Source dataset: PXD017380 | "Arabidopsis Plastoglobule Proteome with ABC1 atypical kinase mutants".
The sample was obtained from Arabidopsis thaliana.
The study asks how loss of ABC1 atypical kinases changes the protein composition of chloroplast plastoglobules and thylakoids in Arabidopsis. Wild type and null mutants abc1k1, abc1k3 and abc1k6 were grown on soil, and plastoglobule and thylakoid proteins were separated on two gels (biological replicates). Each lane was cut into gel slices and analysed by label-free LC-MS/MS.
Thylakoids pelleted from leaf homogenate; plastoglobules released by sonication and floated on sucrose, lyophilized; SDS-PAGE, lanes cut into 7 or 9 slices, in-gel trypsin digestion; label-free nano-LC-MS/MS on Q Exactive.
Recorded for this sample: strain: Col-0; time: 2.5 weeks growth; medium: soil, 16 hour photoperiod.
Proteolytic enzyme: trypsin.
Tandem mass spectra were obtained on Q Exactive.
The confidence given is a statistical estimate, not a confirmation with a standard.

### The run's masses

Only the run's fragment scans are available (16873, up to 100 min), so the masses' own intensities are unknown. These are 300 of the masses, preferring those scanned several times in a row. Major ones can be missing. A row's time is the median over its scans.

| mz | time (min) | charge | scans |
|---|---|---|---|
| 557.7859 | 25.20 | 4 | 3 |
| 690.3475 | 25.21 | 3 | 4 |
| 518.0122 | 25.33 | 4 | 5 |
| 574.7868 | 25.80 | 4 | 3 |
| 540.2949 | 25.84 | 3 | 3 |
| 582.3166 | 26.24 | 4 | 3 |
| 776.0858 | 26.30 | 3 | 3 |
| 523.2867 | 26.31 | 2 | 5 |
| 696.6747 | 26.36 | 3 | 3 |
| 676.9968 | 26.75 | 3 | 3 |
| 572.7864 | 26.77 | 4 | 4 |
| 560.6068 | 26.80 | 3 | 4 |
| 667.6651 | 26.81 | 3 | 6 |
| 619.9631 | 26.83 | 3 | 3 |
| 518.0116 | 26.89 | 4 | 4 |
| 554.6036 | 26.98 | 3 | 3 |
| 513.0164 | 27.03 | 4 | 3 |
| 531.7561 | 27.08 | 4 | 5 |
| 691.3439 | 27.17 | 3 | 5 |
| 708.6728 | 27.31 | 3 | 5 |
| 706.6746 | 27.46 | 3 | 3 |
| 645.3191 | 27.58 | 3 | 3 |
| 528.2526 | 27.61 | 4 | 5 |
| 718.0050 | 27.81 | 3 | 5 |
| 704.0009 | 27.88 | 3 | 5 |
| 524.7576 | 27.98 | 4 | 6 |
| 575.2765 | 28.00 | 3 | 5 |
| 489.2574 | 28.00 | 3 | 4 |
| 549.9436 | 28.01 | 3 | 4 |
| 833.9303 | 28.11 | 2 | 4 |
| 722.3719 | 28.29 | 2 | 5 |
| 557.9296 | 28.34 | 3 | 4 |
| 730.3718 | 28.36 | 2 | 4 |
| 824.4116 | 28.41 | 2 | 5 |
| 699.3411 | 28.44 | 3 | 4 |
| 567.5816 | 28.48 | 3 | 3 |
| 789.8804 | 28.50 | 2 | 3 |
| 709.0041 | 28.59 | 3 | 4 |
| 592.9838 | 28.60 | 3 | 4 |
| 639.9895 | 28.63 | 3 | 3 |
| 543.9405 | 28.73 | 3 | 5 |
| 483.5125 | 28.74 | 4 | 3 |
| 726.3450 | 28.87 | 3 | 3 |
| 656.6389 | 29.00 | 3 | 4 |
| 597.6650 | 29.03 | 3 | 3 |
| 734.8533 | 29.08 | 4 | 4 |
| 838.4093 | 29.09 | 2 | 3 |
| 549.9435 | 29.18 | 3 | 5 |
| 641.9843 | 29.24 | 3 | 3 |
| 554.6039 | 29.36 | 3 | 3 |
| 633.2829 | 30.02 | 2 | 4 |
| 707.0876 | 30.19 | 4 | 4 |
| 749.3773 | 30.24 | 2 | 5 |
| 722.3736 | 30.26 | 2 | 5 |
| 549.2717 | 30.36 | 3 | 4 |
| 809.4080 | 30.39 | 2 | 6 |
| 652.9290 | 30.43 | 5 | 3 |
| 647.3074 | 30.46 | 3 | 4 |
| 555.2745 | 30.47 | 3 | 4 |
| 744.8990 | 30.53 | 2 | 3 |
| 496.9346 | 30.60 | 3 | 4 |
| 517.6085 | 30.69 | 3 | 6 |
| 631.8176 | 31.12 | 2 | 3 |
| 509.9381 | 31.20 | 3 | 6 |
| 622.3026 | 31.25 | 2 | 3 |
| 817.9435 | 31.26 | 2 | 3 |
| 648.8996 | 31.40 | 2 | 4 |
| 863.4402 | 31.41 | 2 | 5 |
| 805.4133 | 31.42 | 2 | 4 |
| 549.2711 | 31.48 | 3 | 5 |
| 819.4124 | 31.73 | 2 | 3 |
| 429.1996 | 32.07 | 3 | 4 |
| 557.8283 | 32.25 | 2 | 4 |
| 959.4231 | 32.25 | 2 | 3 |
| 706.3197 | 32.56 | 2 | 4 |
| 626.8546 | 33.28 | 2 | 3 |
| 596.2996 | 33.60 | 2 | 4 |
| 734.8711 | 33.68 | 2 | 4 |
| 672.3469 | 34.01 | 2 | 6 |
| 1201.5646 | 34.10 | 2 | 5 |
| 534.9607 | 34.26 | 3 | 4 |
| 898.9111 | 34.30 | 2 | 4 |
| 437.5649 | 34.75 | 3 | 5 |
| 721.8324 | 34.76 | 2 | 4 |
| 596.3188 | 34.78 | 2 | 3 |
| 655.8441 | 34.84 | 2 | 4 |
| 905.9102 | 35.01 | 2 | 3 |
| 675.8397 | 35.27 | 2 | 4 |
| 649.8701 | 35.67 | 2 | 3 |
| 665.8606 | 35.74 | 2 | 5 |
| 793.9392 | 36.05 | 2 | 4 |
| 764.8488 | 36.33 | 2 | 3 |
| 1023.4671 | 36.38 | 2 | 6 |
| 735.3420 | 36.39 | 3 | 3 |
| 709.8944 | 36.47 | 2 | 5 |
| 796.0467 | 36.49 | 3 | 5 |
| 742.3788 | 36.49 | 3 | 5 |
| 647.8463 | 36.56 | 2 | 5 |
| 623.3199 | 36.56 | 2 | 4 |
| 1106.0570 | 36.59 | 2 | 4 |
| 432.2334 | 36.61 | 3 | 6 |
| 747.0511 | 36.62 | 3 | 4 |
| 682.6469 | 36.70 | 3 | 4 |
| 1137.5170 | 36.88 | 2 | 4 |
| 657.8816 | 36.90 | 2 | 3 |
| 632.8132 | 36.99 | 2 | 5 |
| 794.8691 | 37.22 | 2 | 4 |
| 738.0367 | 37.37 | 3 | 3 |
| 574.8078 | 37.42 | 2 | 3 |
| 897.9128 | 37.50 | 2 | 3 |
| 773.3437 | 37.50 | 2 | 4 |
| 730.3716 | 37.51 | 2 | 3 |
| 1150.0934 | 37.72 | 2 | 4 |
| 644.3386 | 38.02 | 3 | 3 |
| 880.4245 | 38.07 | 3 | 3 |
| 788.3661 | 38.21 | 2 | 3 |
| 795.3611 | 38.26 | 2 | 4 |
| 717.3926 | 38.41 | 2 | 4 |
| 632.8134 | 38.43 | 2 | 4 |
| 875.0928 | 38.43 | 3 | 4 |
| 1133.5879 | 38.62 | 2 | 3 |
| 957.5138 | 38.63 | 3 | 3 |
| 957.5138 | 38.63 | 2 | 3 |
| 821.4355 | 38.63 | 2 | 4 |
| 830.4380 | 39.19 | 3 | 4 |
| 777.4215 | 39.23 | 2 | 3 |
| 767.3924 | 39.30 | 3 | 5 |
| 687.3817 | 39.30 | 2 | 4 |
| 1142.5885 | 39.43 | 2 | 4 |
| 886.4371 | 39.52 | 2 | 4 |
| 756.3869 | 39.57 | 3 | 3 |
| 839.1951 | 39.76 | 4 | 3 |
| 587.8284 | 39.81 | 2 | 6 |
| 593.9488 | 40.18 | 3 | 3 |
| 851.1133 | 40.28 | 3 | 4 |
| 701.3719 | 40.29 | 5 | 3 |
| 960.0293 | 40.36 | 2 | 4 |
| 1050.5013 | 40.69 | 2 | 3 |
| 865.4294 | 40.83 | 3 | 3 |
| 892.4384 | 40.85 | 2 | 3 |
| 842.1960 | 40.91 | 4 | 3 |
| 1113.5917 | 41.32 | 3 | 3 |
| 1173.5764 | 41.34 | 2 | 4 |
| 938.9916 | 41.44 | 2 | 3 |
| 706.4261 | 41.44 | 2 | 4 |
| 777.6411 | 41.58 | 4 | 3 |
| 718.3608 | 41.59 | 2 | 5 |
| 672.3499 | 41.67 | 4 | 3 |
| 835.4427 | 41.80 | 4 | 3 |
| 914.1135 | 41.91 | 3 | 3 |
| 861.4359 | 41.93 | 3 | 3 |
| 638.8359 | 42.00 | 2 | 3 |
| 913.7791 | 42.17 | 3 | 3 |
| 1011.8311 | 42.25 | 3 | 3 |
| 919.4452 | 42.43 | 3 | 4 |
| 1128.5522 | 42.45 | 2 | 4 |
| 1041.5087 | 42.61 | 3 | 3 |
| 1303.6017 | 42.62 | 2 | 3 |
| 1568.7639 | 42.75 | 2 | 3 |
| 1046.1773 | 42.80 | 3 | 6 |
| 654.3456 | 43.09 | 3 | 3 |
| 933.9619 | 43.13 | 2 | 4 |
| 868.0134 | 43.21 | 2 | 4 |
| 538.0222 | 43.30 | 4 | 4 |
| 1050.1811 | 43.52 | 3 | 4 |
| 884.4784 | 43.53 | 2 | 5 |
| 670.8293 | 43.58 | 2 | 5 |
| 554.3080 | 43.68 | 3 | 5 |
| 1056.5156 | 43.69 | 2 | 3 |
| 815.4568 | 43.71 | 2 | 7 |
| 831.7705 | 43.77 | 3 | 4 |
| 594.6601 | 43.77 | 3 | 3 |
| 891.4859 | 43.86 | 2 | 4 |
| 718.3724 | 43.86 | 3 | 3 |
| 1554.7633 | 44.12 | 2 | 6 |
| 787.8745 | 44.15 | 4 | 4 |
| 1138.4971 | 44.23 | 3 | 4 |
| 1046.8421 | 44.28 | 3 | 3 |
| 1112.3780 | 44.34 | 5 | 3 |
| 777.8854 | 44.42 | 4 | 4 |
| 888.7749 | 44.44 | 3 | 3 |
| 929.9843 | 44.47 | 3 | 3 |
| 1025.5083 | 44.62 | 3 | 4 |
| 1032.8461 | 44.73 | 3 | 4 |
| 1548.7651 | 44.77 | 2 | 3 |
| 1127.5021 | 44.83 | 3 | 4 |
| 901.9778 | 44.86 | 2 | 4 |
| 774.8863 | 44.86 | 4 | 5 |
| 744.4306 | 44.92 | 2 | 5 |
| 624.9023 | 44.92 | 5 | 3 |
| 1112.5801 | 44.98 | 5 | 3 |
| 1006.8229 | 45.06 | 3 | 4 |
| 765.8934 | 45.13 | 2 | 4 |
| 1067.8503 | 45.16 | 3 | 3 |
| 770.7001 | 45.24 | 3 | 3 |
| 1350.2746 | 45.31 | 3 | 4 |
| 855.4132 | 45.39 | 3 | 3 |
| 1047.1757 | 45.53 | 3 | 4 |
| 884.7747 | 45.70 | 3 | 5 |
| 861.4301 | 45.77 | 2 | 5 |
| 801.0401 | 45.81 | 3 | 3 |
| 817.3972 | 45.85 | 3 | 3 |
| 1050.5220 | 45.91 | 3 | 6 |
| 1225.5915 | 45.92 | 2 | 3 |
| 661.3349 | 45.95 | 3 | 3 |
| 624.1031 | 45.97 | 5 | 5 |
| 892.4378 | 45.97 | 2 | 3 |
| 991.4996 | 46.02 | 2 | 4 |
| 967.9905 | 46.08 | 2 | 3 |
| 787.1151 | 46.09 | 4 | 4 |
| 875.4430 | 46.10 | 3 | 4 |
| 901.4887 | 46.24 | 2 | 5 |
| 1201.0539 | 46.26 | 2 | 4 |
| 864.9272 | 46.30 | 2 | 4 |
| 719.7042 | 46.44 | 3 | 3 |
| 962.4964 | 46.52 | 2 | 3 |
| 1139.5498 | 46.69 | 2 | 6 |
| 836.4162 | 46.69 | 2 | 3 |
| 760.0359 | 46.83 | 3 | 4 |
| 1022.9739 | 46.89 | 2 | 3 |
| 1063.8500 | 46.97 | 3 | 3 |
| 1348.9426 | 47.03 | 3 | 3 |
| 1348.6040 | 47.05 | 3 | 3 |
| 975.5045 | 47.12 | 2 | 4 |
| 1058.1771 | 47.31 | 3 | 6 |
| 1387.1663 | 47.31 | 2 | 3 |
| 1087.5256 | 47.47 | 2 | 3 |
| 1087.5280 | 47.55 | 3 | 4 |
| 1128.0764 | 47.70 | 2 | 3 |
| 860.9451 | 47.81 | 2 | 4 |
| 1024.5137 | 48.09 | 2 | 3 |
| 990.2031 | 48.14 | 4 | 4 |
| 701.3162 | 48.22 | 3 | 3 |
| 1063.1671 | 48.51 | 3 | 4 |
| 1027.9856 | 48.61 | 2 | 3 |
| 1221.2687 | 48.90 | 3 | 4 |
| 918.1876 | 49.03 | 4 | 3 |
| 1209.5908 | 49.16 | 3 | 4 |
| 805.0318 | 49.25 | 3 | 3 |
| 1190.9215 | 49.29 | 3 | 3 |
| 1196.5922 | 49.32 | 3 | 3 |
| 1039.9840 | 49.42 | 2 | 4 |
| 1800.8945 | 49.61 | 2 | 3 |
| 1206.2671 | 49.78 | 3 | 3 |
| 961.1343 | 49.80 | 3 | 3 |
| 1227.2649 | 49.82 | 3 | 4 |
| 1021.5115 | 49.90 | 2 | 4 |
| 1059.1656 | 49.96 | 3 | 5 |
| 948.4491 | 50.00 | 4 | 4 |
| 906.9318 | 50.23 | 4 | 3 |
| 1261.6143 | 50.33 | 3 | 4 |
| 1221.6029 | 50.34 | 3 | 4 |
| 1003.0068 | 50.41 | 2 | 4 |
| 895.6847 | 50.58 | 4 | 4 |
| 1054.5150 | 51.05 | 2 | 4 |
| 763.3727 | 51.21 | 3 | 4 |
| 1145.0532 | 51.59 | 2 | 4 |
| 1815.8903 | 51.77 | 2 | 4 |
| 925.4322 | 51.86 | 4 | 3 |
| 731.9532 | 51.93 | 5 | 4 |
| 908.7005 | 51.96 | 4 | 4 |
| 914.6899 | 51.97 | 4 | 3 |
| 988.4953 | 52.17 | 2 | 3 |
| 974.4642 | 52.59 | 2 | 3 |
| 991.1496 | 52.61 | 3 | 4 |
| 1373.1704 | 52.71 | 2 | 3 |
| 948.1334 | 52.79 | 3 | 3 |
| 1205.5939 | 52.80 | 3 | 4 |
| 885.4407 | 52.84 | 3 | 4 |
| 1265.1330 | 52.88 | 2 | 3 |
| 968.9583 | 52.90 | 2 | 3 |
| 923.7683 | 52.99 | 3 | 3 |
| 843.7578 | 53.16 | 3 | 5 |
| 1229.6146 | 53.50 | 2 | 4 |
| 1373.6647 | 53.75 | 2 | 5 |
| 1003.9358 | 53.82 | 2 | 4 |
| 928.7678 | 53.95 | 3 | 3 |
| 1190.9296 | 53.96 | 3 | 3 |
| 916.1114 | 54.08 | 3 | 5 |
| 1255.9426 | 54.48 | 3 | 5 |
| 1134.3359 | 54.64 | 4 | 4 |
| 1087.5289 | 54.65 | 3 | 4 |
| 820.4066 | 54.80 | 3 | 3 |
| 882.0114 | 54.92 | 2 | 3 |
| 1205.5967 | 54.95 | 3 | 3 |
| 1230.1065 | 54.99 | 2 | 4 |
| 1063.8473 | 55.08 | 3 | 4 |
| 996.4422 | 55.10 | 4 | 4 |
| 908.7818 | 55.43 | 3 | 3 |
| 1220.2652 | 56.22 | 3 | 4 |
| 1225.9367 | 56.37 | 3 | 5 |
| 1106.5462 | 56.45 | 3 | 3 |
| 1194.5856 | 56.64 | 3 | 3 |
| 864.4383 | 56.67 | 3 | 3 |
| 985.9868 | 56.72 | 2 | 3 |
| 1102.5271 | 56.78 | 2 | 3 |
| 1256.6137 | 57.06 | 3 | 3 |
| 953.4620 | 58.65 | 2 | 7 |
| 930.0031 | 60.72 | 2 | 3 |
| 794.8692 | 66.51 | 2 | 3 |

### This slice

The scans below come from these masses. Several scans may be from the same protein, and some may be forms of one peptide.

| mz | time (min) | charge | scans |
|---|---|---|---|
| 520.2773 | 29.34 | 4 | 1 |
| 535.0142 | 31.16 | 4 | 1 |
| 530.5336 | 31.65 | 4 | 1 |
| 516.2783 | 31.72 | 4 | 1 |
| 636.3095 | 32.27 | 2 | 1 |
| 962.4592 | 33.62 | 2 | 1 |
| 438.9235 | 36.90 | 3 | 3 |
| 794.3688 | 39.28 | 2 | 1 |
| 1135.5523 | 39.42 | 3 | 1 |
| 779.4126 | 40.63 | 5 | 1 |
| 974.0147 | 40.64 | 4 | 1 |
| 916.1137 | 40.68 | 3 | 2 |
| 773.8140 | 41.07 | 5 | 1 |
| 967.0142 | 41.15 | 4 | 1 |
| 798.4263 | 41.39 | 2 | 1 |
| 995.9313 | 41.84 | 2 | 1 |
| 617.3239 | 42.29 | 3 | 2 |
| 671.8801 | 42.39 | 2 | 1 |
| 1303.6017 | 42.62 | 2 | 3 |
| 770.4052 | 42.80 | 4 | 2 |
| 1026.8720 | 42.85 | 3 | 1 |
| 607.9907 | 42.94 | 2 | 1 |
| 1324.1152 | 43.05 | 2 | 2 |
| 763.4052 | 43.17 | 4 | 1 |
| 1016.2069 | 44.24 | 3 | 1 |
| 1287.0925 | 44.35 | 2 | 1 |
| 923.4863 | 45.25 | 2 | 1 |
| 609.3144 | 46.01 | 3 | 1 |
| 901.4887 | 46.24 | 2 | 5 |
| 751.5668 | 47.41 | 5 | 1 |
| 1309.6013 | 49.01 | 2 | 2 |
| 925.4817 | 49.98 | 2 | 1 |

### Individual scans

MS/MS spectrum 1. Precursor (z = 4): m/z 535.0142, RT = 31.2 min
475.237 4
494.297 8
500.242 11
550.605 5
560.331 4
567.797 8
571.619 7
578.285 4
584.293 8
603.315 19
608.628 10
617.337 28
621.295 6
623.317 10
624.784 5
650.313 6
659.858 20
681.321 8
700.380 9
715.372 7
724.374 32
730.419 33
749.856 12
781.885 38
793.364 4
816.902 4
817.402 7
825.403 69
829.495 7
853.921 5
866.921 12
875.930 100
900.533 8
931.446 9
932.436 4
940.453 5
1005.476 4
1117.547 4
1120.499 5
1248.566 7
Potential peptides:
* AVSETSDELAK[Carbamidomethyl]WYGPDRR (90%)
Protein: Chlorophyll a-b binding protein CP26, chloroplastic (LHCB5, Q9XF89)
Marked peaks:
475.237,y7 2+
550.605,y13 3+
567.797,y8 2+
584.293,y14 3+
603.315,y9 2+
659.858,y10 2+
715.372,y11-H2O 2+
724.374,y11 2+
781.885,y12 2+
816.902,y13-NH3 2+
817.402,y13-NH3 2+ 13C
825.403,y13 2+
866.921,y14-H2O 2+
875.930,y14 2+
931.446,y7-H2O
932.436,b9
940.453,y15 2+
1117.547,y8-NH3

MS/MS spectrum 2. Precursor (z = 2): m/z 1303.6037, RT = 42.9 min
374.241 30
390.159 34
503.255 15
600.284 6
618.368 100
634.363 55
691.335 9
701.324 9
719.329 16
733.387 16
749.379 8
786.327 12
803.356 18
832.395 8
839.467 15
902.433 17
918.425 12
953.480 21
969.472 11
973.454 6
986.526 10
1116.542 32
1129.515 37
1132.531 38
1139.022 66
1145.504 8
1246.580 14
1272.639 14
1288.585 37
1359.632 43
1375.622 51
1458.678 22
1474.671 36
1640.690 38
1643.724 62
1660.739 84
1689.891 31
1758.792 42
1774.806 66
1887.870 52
Potential peptides: not identified

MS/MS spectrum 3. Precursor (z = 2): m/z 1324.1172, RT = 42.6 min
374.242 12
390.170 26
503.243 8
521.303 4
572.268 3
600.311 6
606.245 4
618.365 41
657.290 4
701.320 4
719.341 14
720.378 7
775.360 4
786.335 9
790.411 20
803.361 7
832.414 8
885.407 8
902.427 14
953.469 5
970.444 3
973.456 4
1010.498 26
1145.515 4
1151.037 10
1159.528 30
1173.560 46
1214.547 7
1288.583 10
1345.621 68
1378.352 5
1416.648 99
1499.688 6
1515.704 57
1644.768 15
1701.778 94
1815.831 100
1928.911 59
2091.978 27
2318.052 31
Potential peptides:
* SEIPEYLNGEVAGDYGYD[Carbamidomethyl]PFGLGK (90%)
Protein: Chlorophyll a-b binding protein CP26, chloroplastic (LHCB5, Q9XF89)
Marked peaks:
374.242,y4
390.170,internal PEY
521.303,y5
618.365,y6
701.320,b6-H2O
790.411,y7
832.414,b7
953.469,y8
1010.498,y9
1151.037,y21-NH3 2+
1159.528,y21 2+
1173.560,y10
1214.547,b11-NH3
1288.583,y11
1345.621,y12
1416.648,y13
1515.704,y14
1644.768,y15
1701.778,y16
1815.831,y17
1928.911,y18
2091.978,y19
2318.052,y21

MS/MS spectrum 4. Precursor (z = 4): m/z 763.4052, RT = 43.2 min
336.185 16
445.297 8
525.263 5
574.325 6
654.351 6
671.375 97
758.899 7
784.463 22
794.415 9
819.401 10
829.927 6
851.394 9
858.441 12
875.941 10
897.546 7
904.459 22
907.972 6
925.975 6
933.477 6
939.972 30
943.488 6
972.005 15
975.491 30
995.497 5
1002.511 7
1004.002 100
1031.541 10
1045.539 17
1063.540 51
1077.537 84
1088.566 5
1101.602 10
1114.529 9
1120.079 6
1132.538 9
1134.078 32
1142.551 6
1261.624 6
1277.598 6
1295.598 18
Potential peptides:
* YQAFELIHARW[Trp->Kynurenin]AM[Oxidation]LGAAGFIIPEALNK (35%)
Protein: Chlorophyll a-b binding protein CP26, chloroplastic (LHCB5, Q9XF89), if the peptide is right
Marked peaks:
574.325,y5
654.351,y6-NH3
671.375,y6
758.899,p-H2O 4+
784.463,y7
819.401,b13 2+
875.941,b14 2+
897.546,y8
904.459,b15 2+
939.972,b16 2+
975.491,b17 2+
995.497,b18-NH3 2+
1002.511,b8
1004.002,b18 2+
1077.537,b19 2+
1134.078,b20 2+

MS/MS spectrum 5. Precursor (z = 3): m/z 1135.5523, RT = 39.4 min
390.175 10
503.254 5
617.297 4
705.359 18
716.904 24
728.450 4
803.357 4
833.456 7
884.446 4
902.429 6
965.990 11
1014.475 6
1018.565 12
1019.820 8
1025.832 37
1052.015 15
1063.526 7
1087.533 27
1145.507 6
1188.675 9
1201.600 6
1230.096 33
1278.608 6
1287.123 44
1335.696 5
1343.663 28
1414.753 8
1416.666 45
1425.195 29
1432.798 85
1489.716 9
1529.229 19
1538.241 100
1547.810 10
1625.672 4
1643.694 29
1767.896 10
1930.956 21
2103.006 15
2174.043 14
Against scan 3, the neutral mass is about 757.42 Da heavier. Moved by the same mass: scan 3's y7 to 1547.810 (y14 here), y9 to 1767.896 (y16 here), y10 to 1930.956 (y17 here), y12 to 2103.006 (y19 here), y13 to 2174.043 (y20 here).
Potential peptides:
* SEIPEYLNGEVAGDYGYDPFGLGKKPENFAK (99%)
Protein: Chlorophyll a-b binding protein CP26, chloroplastic (LHCB5, Q9XF89)
Marked peaks:
503.254,internal IPEY
617.297,internal PEYLN
705.359,y6
716.904,y13 2+
833.456,y7
884.446,y16 2+
965.990,y17 2+
1018.565,y9
1025.832,y28 3+
1052.015,y19 2+
1063.526,y29 3+
1087.533,y20 2+
1188.675,y11
1201.600,y22 2+
1230.096,y23 2+
1278.608,y24-NH3 2+
1287.123,y24 2+
1343.663,y25 2+
1416.666,y26-NH3 2+
1425.195,y26 2+
1432.798,y13
1489.716,y27 2+
1529.229,y28-H2O 2+
1538.241,y28 2+
1547.810,y14
1767.896,y16
1930.956,y17
2103.006,y19
2174.043,y20

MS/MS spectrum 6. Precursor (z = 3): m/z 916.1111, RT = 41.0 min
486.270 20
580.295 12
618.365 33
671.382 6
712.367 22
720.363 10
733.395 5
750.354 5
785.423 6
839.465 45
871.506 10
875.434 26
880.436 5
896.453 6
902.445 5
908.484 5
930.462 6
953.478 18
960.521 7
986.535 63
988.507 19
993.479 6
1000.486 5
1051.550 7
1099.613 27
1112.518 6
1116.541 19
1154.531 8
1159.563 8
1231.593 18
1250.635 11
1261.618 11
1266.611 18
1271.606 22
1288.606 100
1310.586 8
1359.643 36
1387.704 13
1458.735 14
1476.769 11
Potential peptides:
* RSEIPEYLNGEVAGDYGYDPFGLGK (99%)
Protein: Chlorophyll a-b binding protein CP26, chloroplastic (LHCB5, Q9XF89)
Marked peaks:
486.270,b4
580.295,b10 2+
618.365,y6
712.367,b6
733.395,y7
875.434,b7
896.453,y8
953.478,y9
960.521,a8
988.507,b8
1116.541,y10
1159.563,b10
1231.593,y11
1271.606,b11-NH3
1288.606,b11
1359.643,y13
1387.704,b12
1458.735,b13

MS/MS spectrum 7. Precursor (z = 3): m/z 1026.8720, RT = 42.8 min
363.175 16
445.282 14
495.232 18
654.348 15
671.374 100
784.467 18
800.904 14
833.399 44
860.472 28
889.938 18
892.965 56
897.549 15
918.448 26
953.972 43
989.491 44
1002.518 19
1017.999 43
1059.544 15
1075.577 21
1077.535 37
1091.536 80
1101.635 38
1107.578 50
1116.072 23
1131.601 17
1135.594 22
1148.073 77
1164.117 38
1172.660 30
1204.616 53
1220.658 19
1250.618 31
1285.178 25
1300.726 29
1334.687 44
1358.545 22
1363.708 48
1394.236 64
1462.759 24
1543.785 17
Potential peptides:
* YQAFELIHARW[Dioxidation]AM[Oxidation]LGAAGFIIPEALNK (80%)
Protein: Chlorophyll a-b binding protein CP26, chloroplastic (LHCB5, Q9XF89), if the peptide is right
Marked peaks:
445.282,y4
654.348,y6-NH3
671.374,y6
784.467,y7
833.399,b13 2+
889.938,b14 2+
897.549,y8
918.448,b15 2+
953.972,b16 2+
989.491,b17 2+
1002.518,b8
1017.999,b18 2+
1075.577,y20-CH4SO 2+
1091.536,b19 2+
1101.635,y10
1107.578,y20 2+
1148.073,b20 2+
1164.117,y21 2+
1172.660,y11
1204.616,b21 2+
1220.658,y22 2+
1285.178,y23 2+
1300.726,y13
1394.236,y25 2+

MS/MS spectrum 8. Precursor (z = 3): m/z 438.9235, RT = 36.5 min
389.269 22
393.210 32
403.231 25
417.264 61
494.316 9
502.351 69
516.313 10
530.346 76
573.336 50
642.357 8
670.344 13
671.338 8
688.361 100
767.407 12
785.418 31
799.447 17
Potential peptides:
* RIFLPDGLLDR (99%)
Protein: Chlorophyll a-b binding protein CP26, chloroplastic (LHCB5, Q9XF89)
Marked peaks:
389.269,a3
393.210,y7 2+
403.231,y3
417.264,b3
502.351,a4
516.313,y4
530.346,b4
573.336,y5
670.344,y6-H2O
671.338,y6-NH3
688.361,y6
767.407,y7-H2O
785.418,y7
799.447,b7

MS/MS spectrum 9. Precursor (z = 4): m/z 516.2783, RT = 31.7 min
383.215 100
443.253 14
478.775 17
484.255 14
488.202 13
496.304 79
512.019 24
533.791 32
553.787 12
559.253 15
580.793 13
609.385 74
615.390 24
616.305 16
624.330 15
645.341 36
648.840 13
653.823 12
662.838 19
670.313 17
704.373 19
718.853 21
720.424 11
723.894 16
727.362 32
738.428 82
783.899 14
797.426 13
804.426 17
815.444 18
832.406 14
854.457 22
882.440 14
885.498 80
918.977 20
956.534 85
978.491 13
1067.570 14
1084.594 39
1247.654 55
Potential peptides:
* KPENFAKYQAFELIHAR (99%)
Protein: Chlorophyll a-b binding protein CP26, chloroplastic (LHCB5, Q9XF89)
Marked peaks:
383.215,y3
443.253,y7 2+
478.775,y8 2+
484.255,y16 4+
496.304,y4
512.019,p-NH3 4+
533.791,y9-H2O 2+
553.787,b9 2+
559.253,internal PENFA
580.793,b10-NH3 2+
609.385,y5
616.305,b5
624.330,y10 2+
645.341,y16 3+
653.823,b11-H2O 2+
662.838,b11 2+
670.313,b6-NH3
718.853,b12-NH3 2+
720.424,y6-H2O
723.894,y12 2+
727.362,b12 2+
738.428,y6
783.899,b13 2+
797.426,y13 2+
815.444,b7
854.457,y14 2+
885.498,y7
918.977,y15 2+
956.534,y8
978.491,b8
1067.570,y9-NH3
1084.594,y9
1247.654,y10

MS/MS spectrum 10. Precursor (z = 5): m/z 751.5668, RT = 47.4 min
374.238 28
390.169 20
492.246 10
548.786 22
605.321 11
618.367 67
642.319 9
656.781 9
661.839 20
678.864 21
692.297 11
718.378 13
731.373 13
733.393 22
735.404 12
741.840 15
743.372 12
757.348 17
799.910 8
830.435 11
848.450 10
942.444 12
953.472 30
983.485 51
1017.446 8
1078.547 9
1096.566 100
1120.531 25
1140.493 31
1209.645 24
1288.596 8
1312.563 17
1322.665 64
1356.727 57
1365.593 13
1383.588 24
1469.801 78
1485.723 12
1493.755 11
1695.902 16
Potential peptides:
* IFLPDGLLDRSEIPEYLNGEVAGDYGYDPFGLGK with an aluminium ion in place of three protons (+23.958 Da); the site is not settled (40%)
Protein: Chlorophyll a-b binding protein CP26, chloroplastic (LHCB5, Q9XF89), if the peptide is right
Marked peaks:
374.238,b3
390.169,internal PEY
618.367,y6
656.781,y12 2+
678.864,b12 2+
692.297,y13 2+
733.393,y7
735.404,b13 2+
741.840,y14 2+
848.450,b15 2+
953.472,y9
1209.645,b11-H2O
1312.563,y12
1356.727,b12
1365.593,y13-H2O
1383.588,y13
1469.801,b13
1695.902,b15

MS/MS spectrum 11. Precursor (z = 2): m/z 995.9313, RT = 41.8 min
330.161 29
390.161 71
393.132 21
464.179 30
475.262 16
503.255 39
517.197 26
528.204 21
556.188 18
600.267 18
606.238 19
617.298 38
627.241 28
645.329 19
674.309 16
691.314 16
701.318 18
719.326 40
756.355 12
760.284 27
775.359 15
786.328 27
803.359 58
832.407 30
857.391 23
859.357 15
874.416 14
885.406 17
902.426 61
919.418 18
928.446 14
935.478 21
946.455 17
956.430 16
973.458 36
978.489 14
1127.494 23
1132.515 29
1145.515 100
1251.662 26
Compared with scan 3, this peptide measures about 656.37 Da lighter. Recurring here: that scan's b7. Shifted by that mass: scan 3's y10 to 517.197 (y4 here), y13 to 760.284 (y7 here).
Potential peptides:
* SEIPEYLNGEVAGDYGYD (90%)
Protein: Chlorophyll a-b binding protein CP26, chloroplastic (LHCB5, Q9XF89)
Marked peaks:
330.161,b3
503.255,internal IPEY
517.197,y4
617.298,internal PEYLN
701.318,b6-H2O
719.326,b6
760.284,y7
832.407,b7
859.357,y8
928.446,b8-H2O
946.455,b8
1132.515,b10

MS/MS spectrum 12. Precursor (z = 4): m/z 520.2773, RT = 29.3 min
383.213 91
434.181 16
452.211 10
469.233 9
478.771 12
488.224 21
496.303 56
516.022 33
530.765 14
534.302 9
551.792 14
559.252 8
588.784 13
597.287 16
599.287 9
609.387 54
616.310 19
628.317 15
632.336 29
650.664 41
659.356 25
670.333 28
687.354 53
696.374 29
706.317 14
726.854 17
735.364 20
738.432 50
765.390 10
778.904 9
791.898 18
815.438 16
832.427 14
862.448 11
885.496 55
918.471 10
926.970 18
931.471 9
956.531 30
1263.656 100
Potential peptides: none found

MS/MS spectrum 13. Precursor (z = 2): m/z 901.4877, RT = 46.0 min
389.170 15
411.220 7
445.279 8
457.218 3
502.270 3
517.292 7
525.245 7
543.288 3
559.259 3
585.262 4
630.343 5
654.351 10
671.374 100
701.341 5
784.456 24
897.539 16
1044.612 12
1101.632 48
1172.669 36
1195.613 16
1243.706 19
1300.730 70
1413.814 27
Potential peptides:
* WAMLGAAGFIIPEALNK (99%)
Protein: Chlorophyll a-b binding protein CP26, chloroplastic (LHCB5, Q9XF89)
Marked peaks:
445.279,y4
654.351,y6-NH3
671.374,y6
701.341,b7
784.456,y7
897.539,y8
1044.612,y9
1101.632,y10
1172.669,y11
1243.706,y12
1300.730,y13
1413.814,y14

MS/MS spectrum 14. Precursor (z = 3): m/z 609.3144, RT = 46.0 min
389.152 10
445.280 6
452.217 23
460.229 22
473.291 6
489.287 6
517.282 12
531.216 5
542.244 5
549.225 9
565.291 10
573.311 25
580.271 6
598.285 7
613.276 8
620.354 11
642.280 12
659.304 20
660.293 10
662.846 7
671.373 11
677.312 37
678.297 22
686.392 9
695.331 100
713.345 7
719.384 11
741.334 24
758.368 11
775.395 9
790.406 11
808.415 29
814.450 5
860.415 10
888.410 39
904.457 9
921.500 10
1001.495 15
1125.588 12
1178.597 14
Against scan 13, this peptide measures about 23.96 Da heavier. Recurring here: that scan's y4. Shifted by that mass: that scan's y6 to 695.331, y7 to 808.415, y8 to 921.500, y10 to 1125.588.
Potential peptides:
* WAMLGAAGFIIPEALNK and an aluminium ion in place of three protons (+23.958 Da), position not fixed by the fragments (90%)
Protein: Chlorophyll a-b binding protein CP26, chloroplastic (LHCB5, Q9XF89)
Marked peaks:
445.280,y4
549.225,internal PE[Cation:Al]ALN
580.271,y5-H2O
662.846,y13 2+
695.331,y6
719.384,y14 2+
758.368,b8
790.406,y7-H2O
808.415,y7
921.500,y8
1125.588,y10

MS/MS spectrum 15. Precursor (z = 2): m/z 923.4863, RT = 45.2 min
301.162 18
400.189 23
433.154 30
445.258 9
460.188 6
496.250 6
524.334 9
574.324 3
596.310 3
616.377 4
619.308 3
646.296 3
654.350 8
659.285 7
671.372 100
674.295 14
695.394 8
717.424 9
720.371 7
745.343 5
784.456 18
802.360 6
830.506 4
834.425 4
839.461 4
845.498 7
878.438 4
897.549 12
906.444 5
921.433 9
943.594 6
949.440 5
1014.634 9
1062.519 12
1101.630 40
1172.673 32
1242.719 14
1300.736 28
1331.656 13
Relative to scan 13, the neutral mass is about 44.00 Da heavier. Recurring here: that scan's y6, y7, y8, y10, y11 and y13. Moved by the same mass: that scan's b7 to 745.343.
Potential peptides:
* [Formyl]-WAM[Oxidation]LGAAGFIIPEALNK (65%)
* [Formyl]-W[Oxidation]AMLGAAGFIIPEALNK (20%)
Protein: Chlorophyll a-b binding protein CP26, chloroplastic (LHCB5, Q9XF89)
Marked peaks for the first candidate:
433.154,b3
574.324,y5
654.350,y6-NH3
671.372,y6
674.295,b6
745.343,b7
784.456,y7
802.360,b8
897.549,y8
921.433,a9
949.440,b9
1062.519,b10
1101.630,y10
1172.673,y11
1300.736,y13

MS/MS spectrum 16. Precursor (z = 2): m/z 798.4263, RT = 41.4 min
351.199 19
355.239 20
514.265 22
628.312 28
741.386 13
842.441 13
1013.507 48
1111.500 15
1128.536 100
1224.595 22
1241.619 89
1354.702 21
Potential peptides:
* GALLLDGNTLNYFGK (99%)
Protein: Chlorophyll a-b binding protein CP26, chloroplastic (LHCB5, Q9XF89)
Marked peaks:
351.199,y3
355.239,b4
514.265,y4
628.312,y5
741.386,y6
842.441,y7
1013.507,y9
1111.500,y10-NH3
1128.536,y10
1224.595,y11-NH3
1241.619,y11
1354.702,y12

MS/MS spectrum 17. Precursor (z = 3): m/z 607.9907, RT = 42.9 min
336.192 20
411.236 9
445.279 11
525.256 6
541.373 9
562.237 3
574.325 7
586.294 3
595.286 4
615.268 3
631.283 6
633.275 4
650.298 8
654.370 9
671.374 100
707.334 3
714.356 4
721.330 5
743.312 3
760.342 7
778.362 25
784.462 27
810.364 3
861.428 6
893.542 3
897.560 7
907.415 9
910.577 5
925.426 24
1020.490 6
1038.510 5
Compared with scan 13, this peptide measures about 19.99 Da heavier. The peaks in common include scan 13's y4, y6 and y7. Moved by the same mass: scan 13's b7 to 721.330.
Potential peptides:
* W[Trp->Kynurenin]AM[Oxidation]LGAAGFIIPEALNK (85%)
Protein: Chlorophyll a-b binding protein CP26, chloroplastic (LHCB5, Q9XF89)
Marked peaks:
336.192,y6 2+
445.279,y4
574.325,y5
650.298,b6
671.374,y6
714.356,b8-CH4SO
721.330,b7
760.342,b8-H2O
778.362,b8
784.462,y7
861.428,b9-CH4SO
907.415,b9-H2O
925.426,b9
1020.490,b10-H2O
1038.510,b10

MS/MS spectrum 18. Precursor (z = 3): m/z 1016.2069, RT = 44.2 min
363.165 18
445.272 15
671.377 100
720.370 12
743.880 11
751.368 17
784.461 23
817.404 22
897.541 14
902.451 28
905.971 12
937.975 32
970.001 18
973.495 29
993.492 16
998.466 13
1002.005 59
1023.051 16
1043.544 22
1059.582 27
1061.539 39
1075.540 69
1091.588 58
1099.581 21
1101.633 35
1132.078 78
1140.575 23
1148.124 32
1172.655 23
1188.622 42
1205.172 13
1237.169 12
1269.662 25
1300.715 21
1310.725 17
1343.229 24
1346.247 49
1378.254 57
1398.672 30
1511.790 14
Relative to scan 17, this peptide measures about 1224.65 Da heavier. The peaks in common include scan 17's y4, y6 and y7.
Potential peptides:
* YQAFELIHARWAM[Oxidation]LGAAGFIIPEALNK (99%)
Protein: Chlorophyll a-b binding protein CP26, chloroplastic (LHCB5, Q9XF89)
Marked peaks:
363.165,b3
445.272,y4
671.377,y6
743.880,b12 2+
784.461,y7
817.404,b13 2+
897.541,y8
902.451,b15 2+
937.975,b16 2+
973.495,b17 2+
993.492,b18-NH3 2+
1002.005,b18 2+
1023.051,y19 2+
1059.582,y20-CH4SO 2+
1075.540,b19 2+
1091.588,y20 2+
1101.633,y10
1132.078,b20 2+
1148.124,y21 2+
1172.655,y11
1188.622,b21 2+
1237.169,b22 2+
1300.715,y13
1346.247,y25-CH4SO 2+
1378.254,y25 2+
1398.672,b11-NH3

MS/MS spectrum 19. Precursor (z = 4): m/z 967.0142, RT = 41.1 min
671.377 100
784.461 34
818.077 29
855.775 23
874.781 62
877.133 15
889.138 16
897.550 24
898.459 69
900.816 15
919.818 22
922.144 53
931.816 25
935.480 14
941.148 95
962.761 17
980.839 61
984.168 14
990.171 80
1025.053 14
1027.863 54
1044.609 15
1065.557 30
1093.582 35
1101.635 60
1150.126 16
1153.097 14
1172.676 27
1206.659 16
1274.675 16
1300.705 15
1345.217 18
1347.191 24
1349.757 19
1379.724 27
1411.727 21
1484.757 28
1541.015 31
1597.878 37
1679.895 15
Potential peptides:
* KPENFAKYQAFELIHARW[Trp->Kynurenin]AM[Oxidation]LGAAGFIIPEALNK (35%)
Protein: Chlorophyll a-b binding protein CP26, chloroplastic (LHCB5, Q9XF89), if the peptide is right
Marked peaks:
671.377,y6
784.461,y7
818.077,b20 3+
855.775,b21 3+
874.781,b22 3+
897.550,y8
898.459,b23 3+
922.144,b24 3+
935.480,b16-H2O 2+
941.148,b25 3+
962.761,p-NH3 4+
990.171,b26 3+
1025.053,y19 2+
1027.863,b27 3+
1044.609,y9
1065.557,b28 3+
1093.582,y20 2+
1101.635,y10
1150.126,y21 2+
1153.097,b19 2+
1172.676,y11
1206.659,y22 2+
1347.191,b23 2+
1484.757,b26 2+
1679.895,b14

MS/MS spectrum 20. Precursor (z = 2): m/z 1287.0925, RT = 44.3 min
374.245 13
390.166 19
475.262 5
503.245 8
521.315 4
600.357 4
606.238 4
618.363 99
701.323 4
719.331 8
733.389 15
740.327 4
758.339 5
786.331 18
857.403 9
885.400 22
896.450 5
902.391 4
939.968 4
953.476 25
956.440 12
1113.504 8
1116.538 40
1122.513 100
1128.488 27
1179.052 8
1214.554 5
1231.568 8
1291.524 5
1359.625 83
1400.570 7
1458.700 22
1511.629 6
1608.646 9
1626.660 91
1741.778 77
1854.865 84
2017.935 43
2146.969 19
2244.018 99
Relative to scan 3, this peptide measures about 74.05 Da lighter. Recurring here: that scan's y4, y5 and y6. Moved by the same mass, divided by the ion's charge: that scan's y17 to 1741.778, y18 to 1854.865, y19 to 2017.935, y21 to 2244.018, y21 2+ to 1122.513.
Potential peptides:
* SEIPEYLN[Ammonia-loss]GEVAGDYGYDPFGLGK (70%)
Protein: Chlorophyll a-b binding protein CP26, chloroplastic (LHCB5, Q9XF89), if the peptide is right
Marked peaks:
374.245,y4
390.166,internal PEY
521.315,y5
618.363,y6
701.323,b6-H2O
719.331,b6
733.389,y7
896.450,y8
953.476,y9
1113.504,y21-H2O 2+
1116.538,y10
1122.513,y21 2+
1179.052,y22 2+
1214.554,b11
1231.568,y11
1359.625,y13
1458.700,y14
1741.778,y17
1854.865,y18
2017.935,y19
2146.969,y20
2244.018,y21

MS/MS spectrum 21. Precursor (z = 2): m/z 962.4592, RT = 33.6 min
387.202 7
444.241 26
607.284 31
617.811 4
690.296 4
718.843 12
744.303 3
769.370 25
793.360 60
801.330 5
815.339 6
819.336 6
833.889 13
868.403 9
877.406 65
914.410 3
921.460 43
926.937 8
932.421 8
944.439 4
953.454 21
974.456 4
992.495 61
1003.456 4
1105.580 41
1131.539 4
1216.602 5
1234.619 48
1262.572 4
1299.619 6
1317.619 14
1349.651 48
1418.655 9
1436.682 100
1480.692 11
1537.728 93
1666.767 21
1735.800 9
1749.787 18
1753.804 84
Compared with scan 1, the neutral mass is about 213.12 Da lighter. The peaks in common include scan 1's b9. Shifted by that mass, divided by the ion's charge: that scan's y11 2+ to 617.811 (y10 2+ here), y13 2+ to 718.843 (y12 2+ here), y15 2+ to 833.889 (y14 2+ here).
Potential peptides:
* AVSETSDELAKWYGPDR (99%)
Protein: Chlorophyll a-b binding protein CP26, chloroplastic (LHCB5, Q9XF89)
Marked peaks:
387.202,y3
607.284,y5
617.811,y10 2+
690.296,b7
718.843,y12 2+
769.370,b14 2+
793.360,y6
801.330,b8-H2O
819.336,b8
833.889,y14 2+
868.403,y15-H2O 2+
877.406,y15 2+
914.410,b9-H2O
921.460,y7
926.937,y16 2+
932.421,b9
953.454,p-H2O 2+
992.495,y8
1003.456,b10
1105.580,y9
1131.539,b11
1216.602,y10-H2O
1234.619,y10
1299.619,b12-H2O
1317.619,b12
1349.651,y11
1418.655,y12-H2O
1436.682,y12
1480.692,b13
1537.728,b14
1666.767,y14
1735.800,y15-H2O
1749.787,b16
1753.804,y15

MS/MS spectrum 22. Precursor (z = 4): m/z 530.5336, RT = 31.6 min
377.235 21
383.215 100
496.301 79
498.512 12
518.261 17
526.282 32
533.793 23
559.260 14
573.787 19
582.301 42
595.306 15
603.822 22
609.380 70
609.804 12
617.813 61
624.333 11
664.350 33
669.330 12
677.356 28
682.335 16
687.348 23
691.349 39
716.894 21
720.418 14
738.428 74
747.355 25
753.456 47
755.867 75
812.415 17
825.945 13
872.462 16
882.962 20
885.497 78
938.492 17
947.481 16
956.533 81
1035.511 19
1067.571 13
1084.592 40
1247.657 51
Compared with scan 9, this peptide measures about 57.02 Da heavier. Recurring here: that scan's y4, y5, y6, y7, y8, y9, y10 and y10 2+. Shifted by that mass, divided by the ion's charge: scan 9's b7 to 872.462, b9 2+ to 582.301, b11 2+ to 691.349, b12 2+ to 755.867, b13 2+ to 812.415.
Potential peptides:
* KPENFAK[Carbamidomethyl]YQAFELIHAR (90%)
Protein: Chlorophyll a-b binding protein CP26, chloroplastic (LHCB5, Q9XF89)
Marked peaks:
383.215,y3
496.301,y4
498.512,y16 4+
518.261,b8 2+
526.282,p-NH3 4+
533.793,y9-H2O 2+
573.787,b9-NH3 2+
582.301,b9 2+
609.380,y5
617.813,b10 2+
624.333,y10 2+
664.350,y16 3+
669.330,b6-H2O
682.335,b11-H2O 2+
687.348,b6
691.349,b11 2+
716.894,y11 2+
720.418,y6-H2O
738.428,y6
747.355,b12-NH3 2+
755.867,b12 2+
812.415,b13 2+
825.945,y13 2+
872.462,b7
882.962,y14 2+
885.497,y7
938.492,y15-H2O 2+
947.481,y15 2+
956.533,y8
1067.571,y9-NH3
1084.592,y9
1247.657,y10

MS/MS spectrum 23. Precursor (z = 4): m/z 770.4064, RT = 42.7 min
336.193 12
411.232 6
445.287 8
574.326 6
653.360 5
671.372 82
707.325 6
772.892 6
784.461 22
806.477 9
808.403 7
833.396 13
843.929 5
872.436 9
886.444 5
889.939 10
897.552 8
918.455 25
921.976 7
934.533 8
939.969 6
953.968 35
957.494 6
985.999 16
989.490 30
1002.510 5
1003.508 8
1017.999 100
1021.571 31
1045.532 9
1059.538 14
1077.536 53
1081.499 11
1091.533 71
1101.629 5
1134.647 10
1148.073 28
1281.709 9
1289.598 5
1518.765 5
Potential peptides:
* YQAFELIHARW[Dioxidation]AM[Oxidation]LGAAGFIIPEALNK (35%)
Protein: Chlorophyll a-b binding protein CP26, chloroplastic (LHCB5, Q9XF89), if the peptide is right
Marked peaks:
336.193,y6 2+
574.326,y5
653.360,y6-H2O
671.372,y6
784.461,y7
833.396,b13 2+
889.939,b14 2+
897.552,y8
918.455,b15 2+
953.968,b16 2+
989.490,b17 2+
1002.510,b8
1017.999,b18 2+
1091.533,b19 2+
1101.629,y10
1148.073,b20 2+
1518.765,b12

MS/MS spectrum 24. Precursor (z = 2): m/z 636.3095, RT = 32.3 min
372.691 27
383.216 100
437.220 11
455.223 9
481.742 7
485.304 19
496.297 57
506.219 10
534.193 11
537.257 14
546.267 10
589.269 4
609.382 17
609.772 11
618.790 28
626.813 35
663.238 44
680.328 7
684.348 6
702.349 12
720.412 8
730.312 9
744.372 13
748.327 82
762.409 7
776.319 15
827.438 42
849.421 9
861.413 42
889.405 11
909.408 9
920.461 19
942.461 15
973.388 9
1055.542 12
Potential peptides:
* YQAFELIHAR and an aluminium ion in place of three protons (+23.958 Da), position not fixed by the fragments (25%)
Protein: Chlorophyll a-b binding protein CP26, chloroplastic (LHCB5, Q9XF89), if the peptide is right
Marked peaks:
372.691,y6-H2O 2+
383.216,y3
455.223,y7 2+
481.742,y8-H2O 2+
496.297,y4
546.267,y9-NH3 2+
609.382,y5
663.238,b5
744.372,y6-H2O
748.327,a6
776.319,b6
861.413,a7
889.405,b7

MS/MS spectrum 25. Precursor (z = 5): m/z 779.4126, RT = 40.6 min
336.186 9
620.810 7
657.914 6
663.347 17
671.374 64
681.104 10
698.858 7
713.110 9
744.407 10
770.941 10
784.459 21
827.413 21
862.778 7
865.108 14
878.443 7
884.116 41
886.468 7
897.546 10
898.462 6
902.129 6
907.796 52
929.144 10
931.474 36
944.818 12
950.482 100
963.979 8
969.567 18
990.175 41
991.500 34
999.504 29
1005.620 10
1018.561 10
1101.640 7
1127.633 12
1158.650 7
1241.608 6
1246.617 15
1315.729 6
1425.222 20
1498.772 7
Potential peptides: unassigned

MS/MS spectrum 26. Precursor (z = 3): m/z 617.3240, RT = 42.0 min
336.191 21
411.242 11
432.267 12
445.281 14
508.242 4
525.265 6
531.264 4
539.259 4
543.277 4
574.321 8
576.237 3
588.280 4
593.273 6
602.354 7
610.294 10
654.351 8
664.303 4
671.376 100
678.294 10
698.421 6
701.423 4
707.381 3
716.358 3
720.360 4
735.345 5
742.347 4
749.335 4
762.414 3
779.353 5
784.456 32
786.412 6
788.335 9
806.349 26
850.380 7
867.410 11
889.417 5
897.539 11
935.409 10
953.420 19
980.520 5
Relative to scan 17, the neutral mass is about 28.00 Da heavier. Recurring here: scan 17's y4, y5, y6, y6 2+ and y7. Moved by the same mass: that scan's b6 to 678.294, b7 to 749.335, b8 to 806.349, b9 to 953.420.
Potential peptides:
* W[Dioxidation]AM[Oxidation]LGAAGFIIPEALNK (80%)
Protein: Chlorophyll a-b binding protein CP26, chloroplastic (LHCB5, Q9XF89), if the peptide is right
Marked peaks:
336.191,y6 2+
445.281,y4
525.265,internal PEALN
574.321,y5
654.351,y6-NH3
671.376,y6
678.294,b6
749.335,b7
784.456,y7
788.335,b8-H2O
806.349,b8
889.417,b9-CH4SO
897.539,y8
935.409,b9-H2O
953.420,b9

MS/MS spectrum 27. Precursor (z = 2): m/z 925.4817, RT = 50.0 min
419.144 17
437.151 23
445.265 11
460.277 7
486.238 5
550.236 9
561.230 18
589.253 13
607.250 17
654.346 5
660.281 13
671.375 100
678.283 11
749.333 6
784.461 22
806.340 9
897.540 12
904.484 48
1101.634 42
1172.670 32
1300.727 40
Against scan 17, the neutral mass is about 28.00 Da heavier. The peaks in common include that scan's y6 and y7. Moved by the same mass: scan 17's b6 to 678.283, b7 to 749.333.
Potential peptides:
* W[Dioxidation]AM[Oxidation]LGAAGFIIPEALNK (85%)
Protein: Chlorophyll a-b binding protein CP26, chloroplastic (LHCB5, Q9XF89)
Marked peaks:
419.144,b3-H2O
437.151,b3
486.238,b4-CH4SO
550.236,b4
589.253,b5-H2O
607.250,b5
654.346,y6-NH3
660.281,b6-H2O
671.375,y6
678.283,b6
749.333,b7
784.461,y7
806.340,b8
897.540,y8
1101.634,y10
1172.670,y11
1300.727,y13

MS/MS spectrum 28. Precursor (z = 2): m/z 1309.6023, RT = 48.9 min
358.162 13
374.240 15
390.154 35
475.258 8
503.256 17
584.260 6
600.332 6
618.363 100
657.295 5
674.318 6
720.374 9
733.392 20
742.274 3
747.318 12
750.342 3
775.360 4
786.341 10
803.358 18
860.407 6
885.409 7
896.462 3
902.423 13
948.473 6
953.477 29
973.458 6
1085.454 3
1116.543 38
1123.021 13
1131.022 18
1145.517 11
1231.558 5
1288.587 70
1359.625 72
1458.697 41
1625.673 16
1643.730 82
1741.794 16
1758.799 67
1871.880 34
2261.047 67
Relative to scan 6, this peptide measures about 128.12 Da lighter. Recurring here: that scan's y6, y7, y8, y9, y10 and y13. Shifted by that mass: scan 6's b6 to 584.260 (b5 here), b7 to 747.318 (b6 here).
Potential peptides:
* S[Formyl]EIPEYLNGEVAGDYGYDPFGLGK (65%)
* [Formyl]-SEIPEYLNGEVAGDYGYDPFGLGK (15%)
Protein: Chlorophyll a-b binding protein CP26, chloroplastic (LHCB5, Q9XF89)
Marked peaks for the first candidate:
358.162,b3
374.240,y4
584.260,b5
618.363,y6
674.318,internal PEYLNG
733.392,y7
747.318,b6
860.407,b7
896.462,y8
953.477,y9
1116.543,y10
1131.022,y21 2+
1231.558,y11
1288.587,y12
1359.625,y13
1458.697,y14
1741.794,y17-NH3
1758.799,y17
1871.880,y18
2261.047,y21

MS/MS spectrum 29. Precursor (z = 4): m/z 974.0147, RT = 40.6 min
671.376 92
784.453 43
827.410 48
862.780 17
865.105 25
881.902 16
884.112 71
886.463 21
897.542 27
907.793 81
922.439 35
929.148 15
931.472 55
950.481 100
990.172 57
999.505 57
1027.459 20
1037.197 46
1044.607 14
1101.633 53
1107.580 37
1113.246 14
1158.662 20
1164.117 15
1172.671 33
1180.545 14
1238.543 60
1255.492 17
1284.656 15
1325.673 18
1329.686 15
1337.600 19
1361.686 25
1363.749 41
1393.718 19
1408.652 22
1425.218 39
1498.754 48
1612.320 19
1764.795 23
Potential peptides:
* KPENFAKYQAFELIHARW[Dioxidation]AM[Oxidation]LGAAGFIIPEALNK (30%)
Protein: Chlorophyll a-b binding protein CP26, chloroplastic (LHCB5, Q9XF89), if the peptide is right
Marked peaks:
671.376,y6
784.453,y7
827.410,b20 3+
865.105,b21 3+
884.112,b22 3+
897.542,y8
907.793,b23 3+
931.472,b24 3+
950.481,b25 3+
999.505,b26 3+
1037.197,b27 3+
1044.607,y9
1101.633,y10
1107.580,y20 2+
1164.117,y21 2+
1172.671,y11
1325.673,b22 2+
1425.218,b25 2+
1498.754,b26 2+

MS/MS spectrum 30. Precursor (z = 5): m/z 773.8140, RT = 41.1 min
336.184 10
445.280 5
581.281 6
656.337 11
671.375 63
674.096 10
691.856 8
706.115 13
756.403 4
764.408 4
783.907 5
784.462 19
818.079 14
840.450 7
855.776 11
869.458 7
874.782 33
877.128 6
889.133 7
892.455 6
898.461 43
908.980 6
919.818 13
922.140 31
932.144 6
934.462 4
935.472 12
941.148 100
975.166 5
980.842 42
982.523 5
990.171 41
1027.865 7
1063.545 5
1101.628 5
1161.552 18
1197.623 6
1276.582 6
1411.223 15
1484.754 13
Potential peptides:
* KPENFAKYQAFELIHARW[Trp->Kynurenin]AM[Oxidation]LGAAGFIIPEALNK (30%)
Protein: Chlorophyll a-b binding protein CP26, chloroplastic (LHCB5, Q9XF89), if the peptide is right
Marked peaks:
445.280,y4
671.375,y6
783.907,b13 2+
784.462,y7
818.079,b20 3+
840.450,b14 2+
855.776,b21 3+
874.782,b22 3+
898.461,b23 3+
908.980,b15 2+
922.140,b24 3+
941.148,b25 3+
990.171,b26 3+
1027.865,b27 3+
1101.628,y10
1411.223,b25 2+
1484.754,b26 2+

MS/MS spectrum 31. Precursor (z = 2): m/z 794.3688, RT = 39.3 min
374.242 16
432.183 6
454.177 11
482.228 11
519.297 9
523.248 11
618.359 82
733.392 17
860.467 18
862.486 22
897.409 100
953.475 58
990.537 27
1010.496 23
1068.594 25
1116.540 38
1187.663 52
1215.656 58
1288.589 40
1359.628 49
Against scan 6, the neutral mass is about 1158.59 Da lighter. Shared peaks include scan 6's y6, y7, y9, y10 and y13.
Potential peptides:
* EVAGDYGYDPFGLGK (99%)
Protein: Chlorophyll a-b binding protein CP26, chloroplastic (LHCB5, Q9XF89)
Marked peaks:
374.242,y4
618.359,y6
733.392,y7
953.475,y9
1116.540,y10
1288.589,y12
1359.628,y13

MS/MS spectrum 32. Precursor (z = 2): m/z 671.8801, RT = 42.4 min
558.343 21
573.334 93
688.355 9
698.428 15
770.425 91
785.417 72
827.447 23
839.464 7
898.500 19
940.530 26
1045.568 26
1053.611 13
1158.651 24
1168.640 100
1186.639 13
Against scan 8, this peptide measures about 28.00 Da heavier. Shared peaks include scan 8's y5, y6 and y7. Shifted by that mass: that scan's b4 to 558.343, b7 to 827.447.
Potential peptides:
* [Formyl]-RIFLPDGLLDR (85%)
Protein: Chlorophyll a-b binding protein CP26, chloroplastic (LHCB5, Q9XF89)
Marked peaks:
558.343,b4
573.334,y5
688.355,y6
770.425,b6
785.417,y7
827.447,b7
898.500,y8
940.530,b8
1045.568,y9
1053.611,b9
1158.651,y10
1168.640,b10

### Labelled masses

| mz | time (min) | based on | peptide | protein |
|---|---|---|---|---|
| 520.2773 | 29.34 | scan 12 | no label | - |
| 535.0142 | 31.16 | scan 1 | AVSETSDELAK[Carbamidomethyl]WYGPDRR | LHCB5 |
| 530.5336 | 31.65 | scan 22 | KPENFAK[Carbamidomethyl]YQAFELIHAR | LHCB5 |
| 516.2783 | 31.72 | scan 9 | KPENFAKYQAFELIHAR | LHCB5 |
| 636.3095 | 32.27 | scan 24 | YQAFELIHAR and an aluminium ion in place of three protons (+23.958 Da), position not fixed by the fragments (only a guess) | LHCB5, if the peptide is right |
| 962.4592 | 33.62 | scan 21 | AVSETSDELAKWYGPDR | LHCB5 |
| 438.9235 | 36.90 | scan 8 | RIFLPDGLLDR | LHCB5 |
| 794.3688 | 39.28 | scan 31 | EVAGDYGYDPFGLGK | LHCB5 |
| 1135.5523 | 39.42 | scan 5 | SEIPEYLNGEVAGDYGYDPFGLGKKPENFAK | LHCB5 |
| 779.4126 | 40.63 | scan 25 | no label | - |
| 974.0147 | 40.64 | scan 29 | KPENFAKYQAFELIHARW[Dioxidation]AM[Oxidation]LGAAGFIIPEALNK (only a guess) | LHCB5, if the peptide is right |
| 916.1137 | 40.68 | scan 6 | RSEIPEYLNGEVAGDYGYDPFGLGK | LHCB5 |
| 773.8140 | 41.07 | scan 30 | KPENFAKYQAFELIHARW[Trp->Kynurenin]AM[Oxidation]LGAAGFIIPEALNK (only a guess) | LHCB5, if the peptide is right |
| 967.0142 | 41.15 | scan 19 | KPENFAKYQAFELIHARW[Trp->Kynurenin]AM[Oxidation]LGAAGFIIPEALNK (only a guess) | LHCB5, if the peptide is right |
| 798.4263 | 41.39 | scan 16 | GALLLDGNTLNYFGK | LHCB5 |
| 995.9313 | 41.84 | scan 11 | SEIPEYLNGEVAGDYGYD | LHCB5 |
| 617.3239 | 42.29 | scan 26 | W[Dioxidation]AM[Oxidation]LGAAGFIIPEALNK (uncertain) | LHCB5, if the peptide is right |
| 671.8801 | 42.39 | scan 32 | [Formyl]-RIFLPDGLLDR | LHCB5 |
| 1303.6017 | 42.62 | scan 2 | no label | - |
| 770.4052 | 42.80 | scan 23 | YQAFELIHARW[Dioxidation]AM[Oxidation]LGAAGFIIPEALNK (only a guess) | LHCB5, if the peptide is right |
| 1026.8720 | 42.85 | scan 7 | YQAFELIHARW[Dioxidation]AM[Oxidation]LGAAGFIIPEALNK (uncertain) | LHCB5, if the peptide is right |
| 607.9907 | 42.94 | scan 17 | W[Trp->Kynurenin]AM[Oxidation]LGAAGFIIPEALNK | LHCB5 |
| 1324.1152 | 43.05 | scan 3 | SEIPEYLNGEVAGDYGYD[Carbamidomethyl]PFGLGK | LHCB5 |
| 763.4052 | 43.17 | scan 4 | YQAFELIHARW[Trp->Kynurenin]AM[Oxidation]LGAAGFIIPEALNK (only a guess) | LHCB5, if the peptide is right |
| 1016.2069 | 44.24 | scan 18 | YQAFELIHARWAM[Oxidation]LGAAGFIIPEALNK | LHCB5 |
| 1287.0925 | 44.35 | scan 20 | SEIPEYLN[Ammonia-loss]GEVAGDYGYDPFGLGK (uncertain) | LHCB5, if the peptide is right |
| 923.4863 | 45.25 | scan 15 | [Formyl]-WAM[Oxidation]LGAAGFIIPEALNK (site uncertain) | LHCB5 |
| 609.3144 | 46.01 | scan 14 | WAMLGAAGFIIPEALNK + an aluminium ion in place of three protons (+23.958 Da) (site open) | LHCB5 |
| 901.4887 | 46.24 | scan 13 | WAMLGAAGFIIPEALNK | LHCB5 |
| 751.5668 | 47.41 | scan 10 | IFLPDGLLDRSEIPEYLNGEVAGDYGYDPFGLGK and an aluminium ion in place of three protons (+23.958 Da), position not fixed by the fragments (only a guess) | LHCB5, if the peptide is right |
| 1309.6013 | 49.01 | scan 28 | S[Formyl]EIPEYLNGEVAGDYGYDPFGLGK (site uncertain) | LHCB5 |
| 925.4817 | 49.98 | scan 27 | W[Dioxidation]AM[Oxidation]LGAAGFIIPEALNK | LHCB5 |

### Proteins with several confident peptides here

- Scans 1, 3, 5, 6, 8, 9, 11, 13, 14, 15, 16, 17, 18, 21, 22, 27, 28, 31 and 32: 12 peptides of Chlorophyll a-b binding protein CP26, chloroplastic (LHCB5, Q9XF89). These scans cover residues 51-136 and 151-165 of its 280 residues. Scans 4, 7, 10, 19, 20, 23, 24, 26, 29 and 30 may belong here too.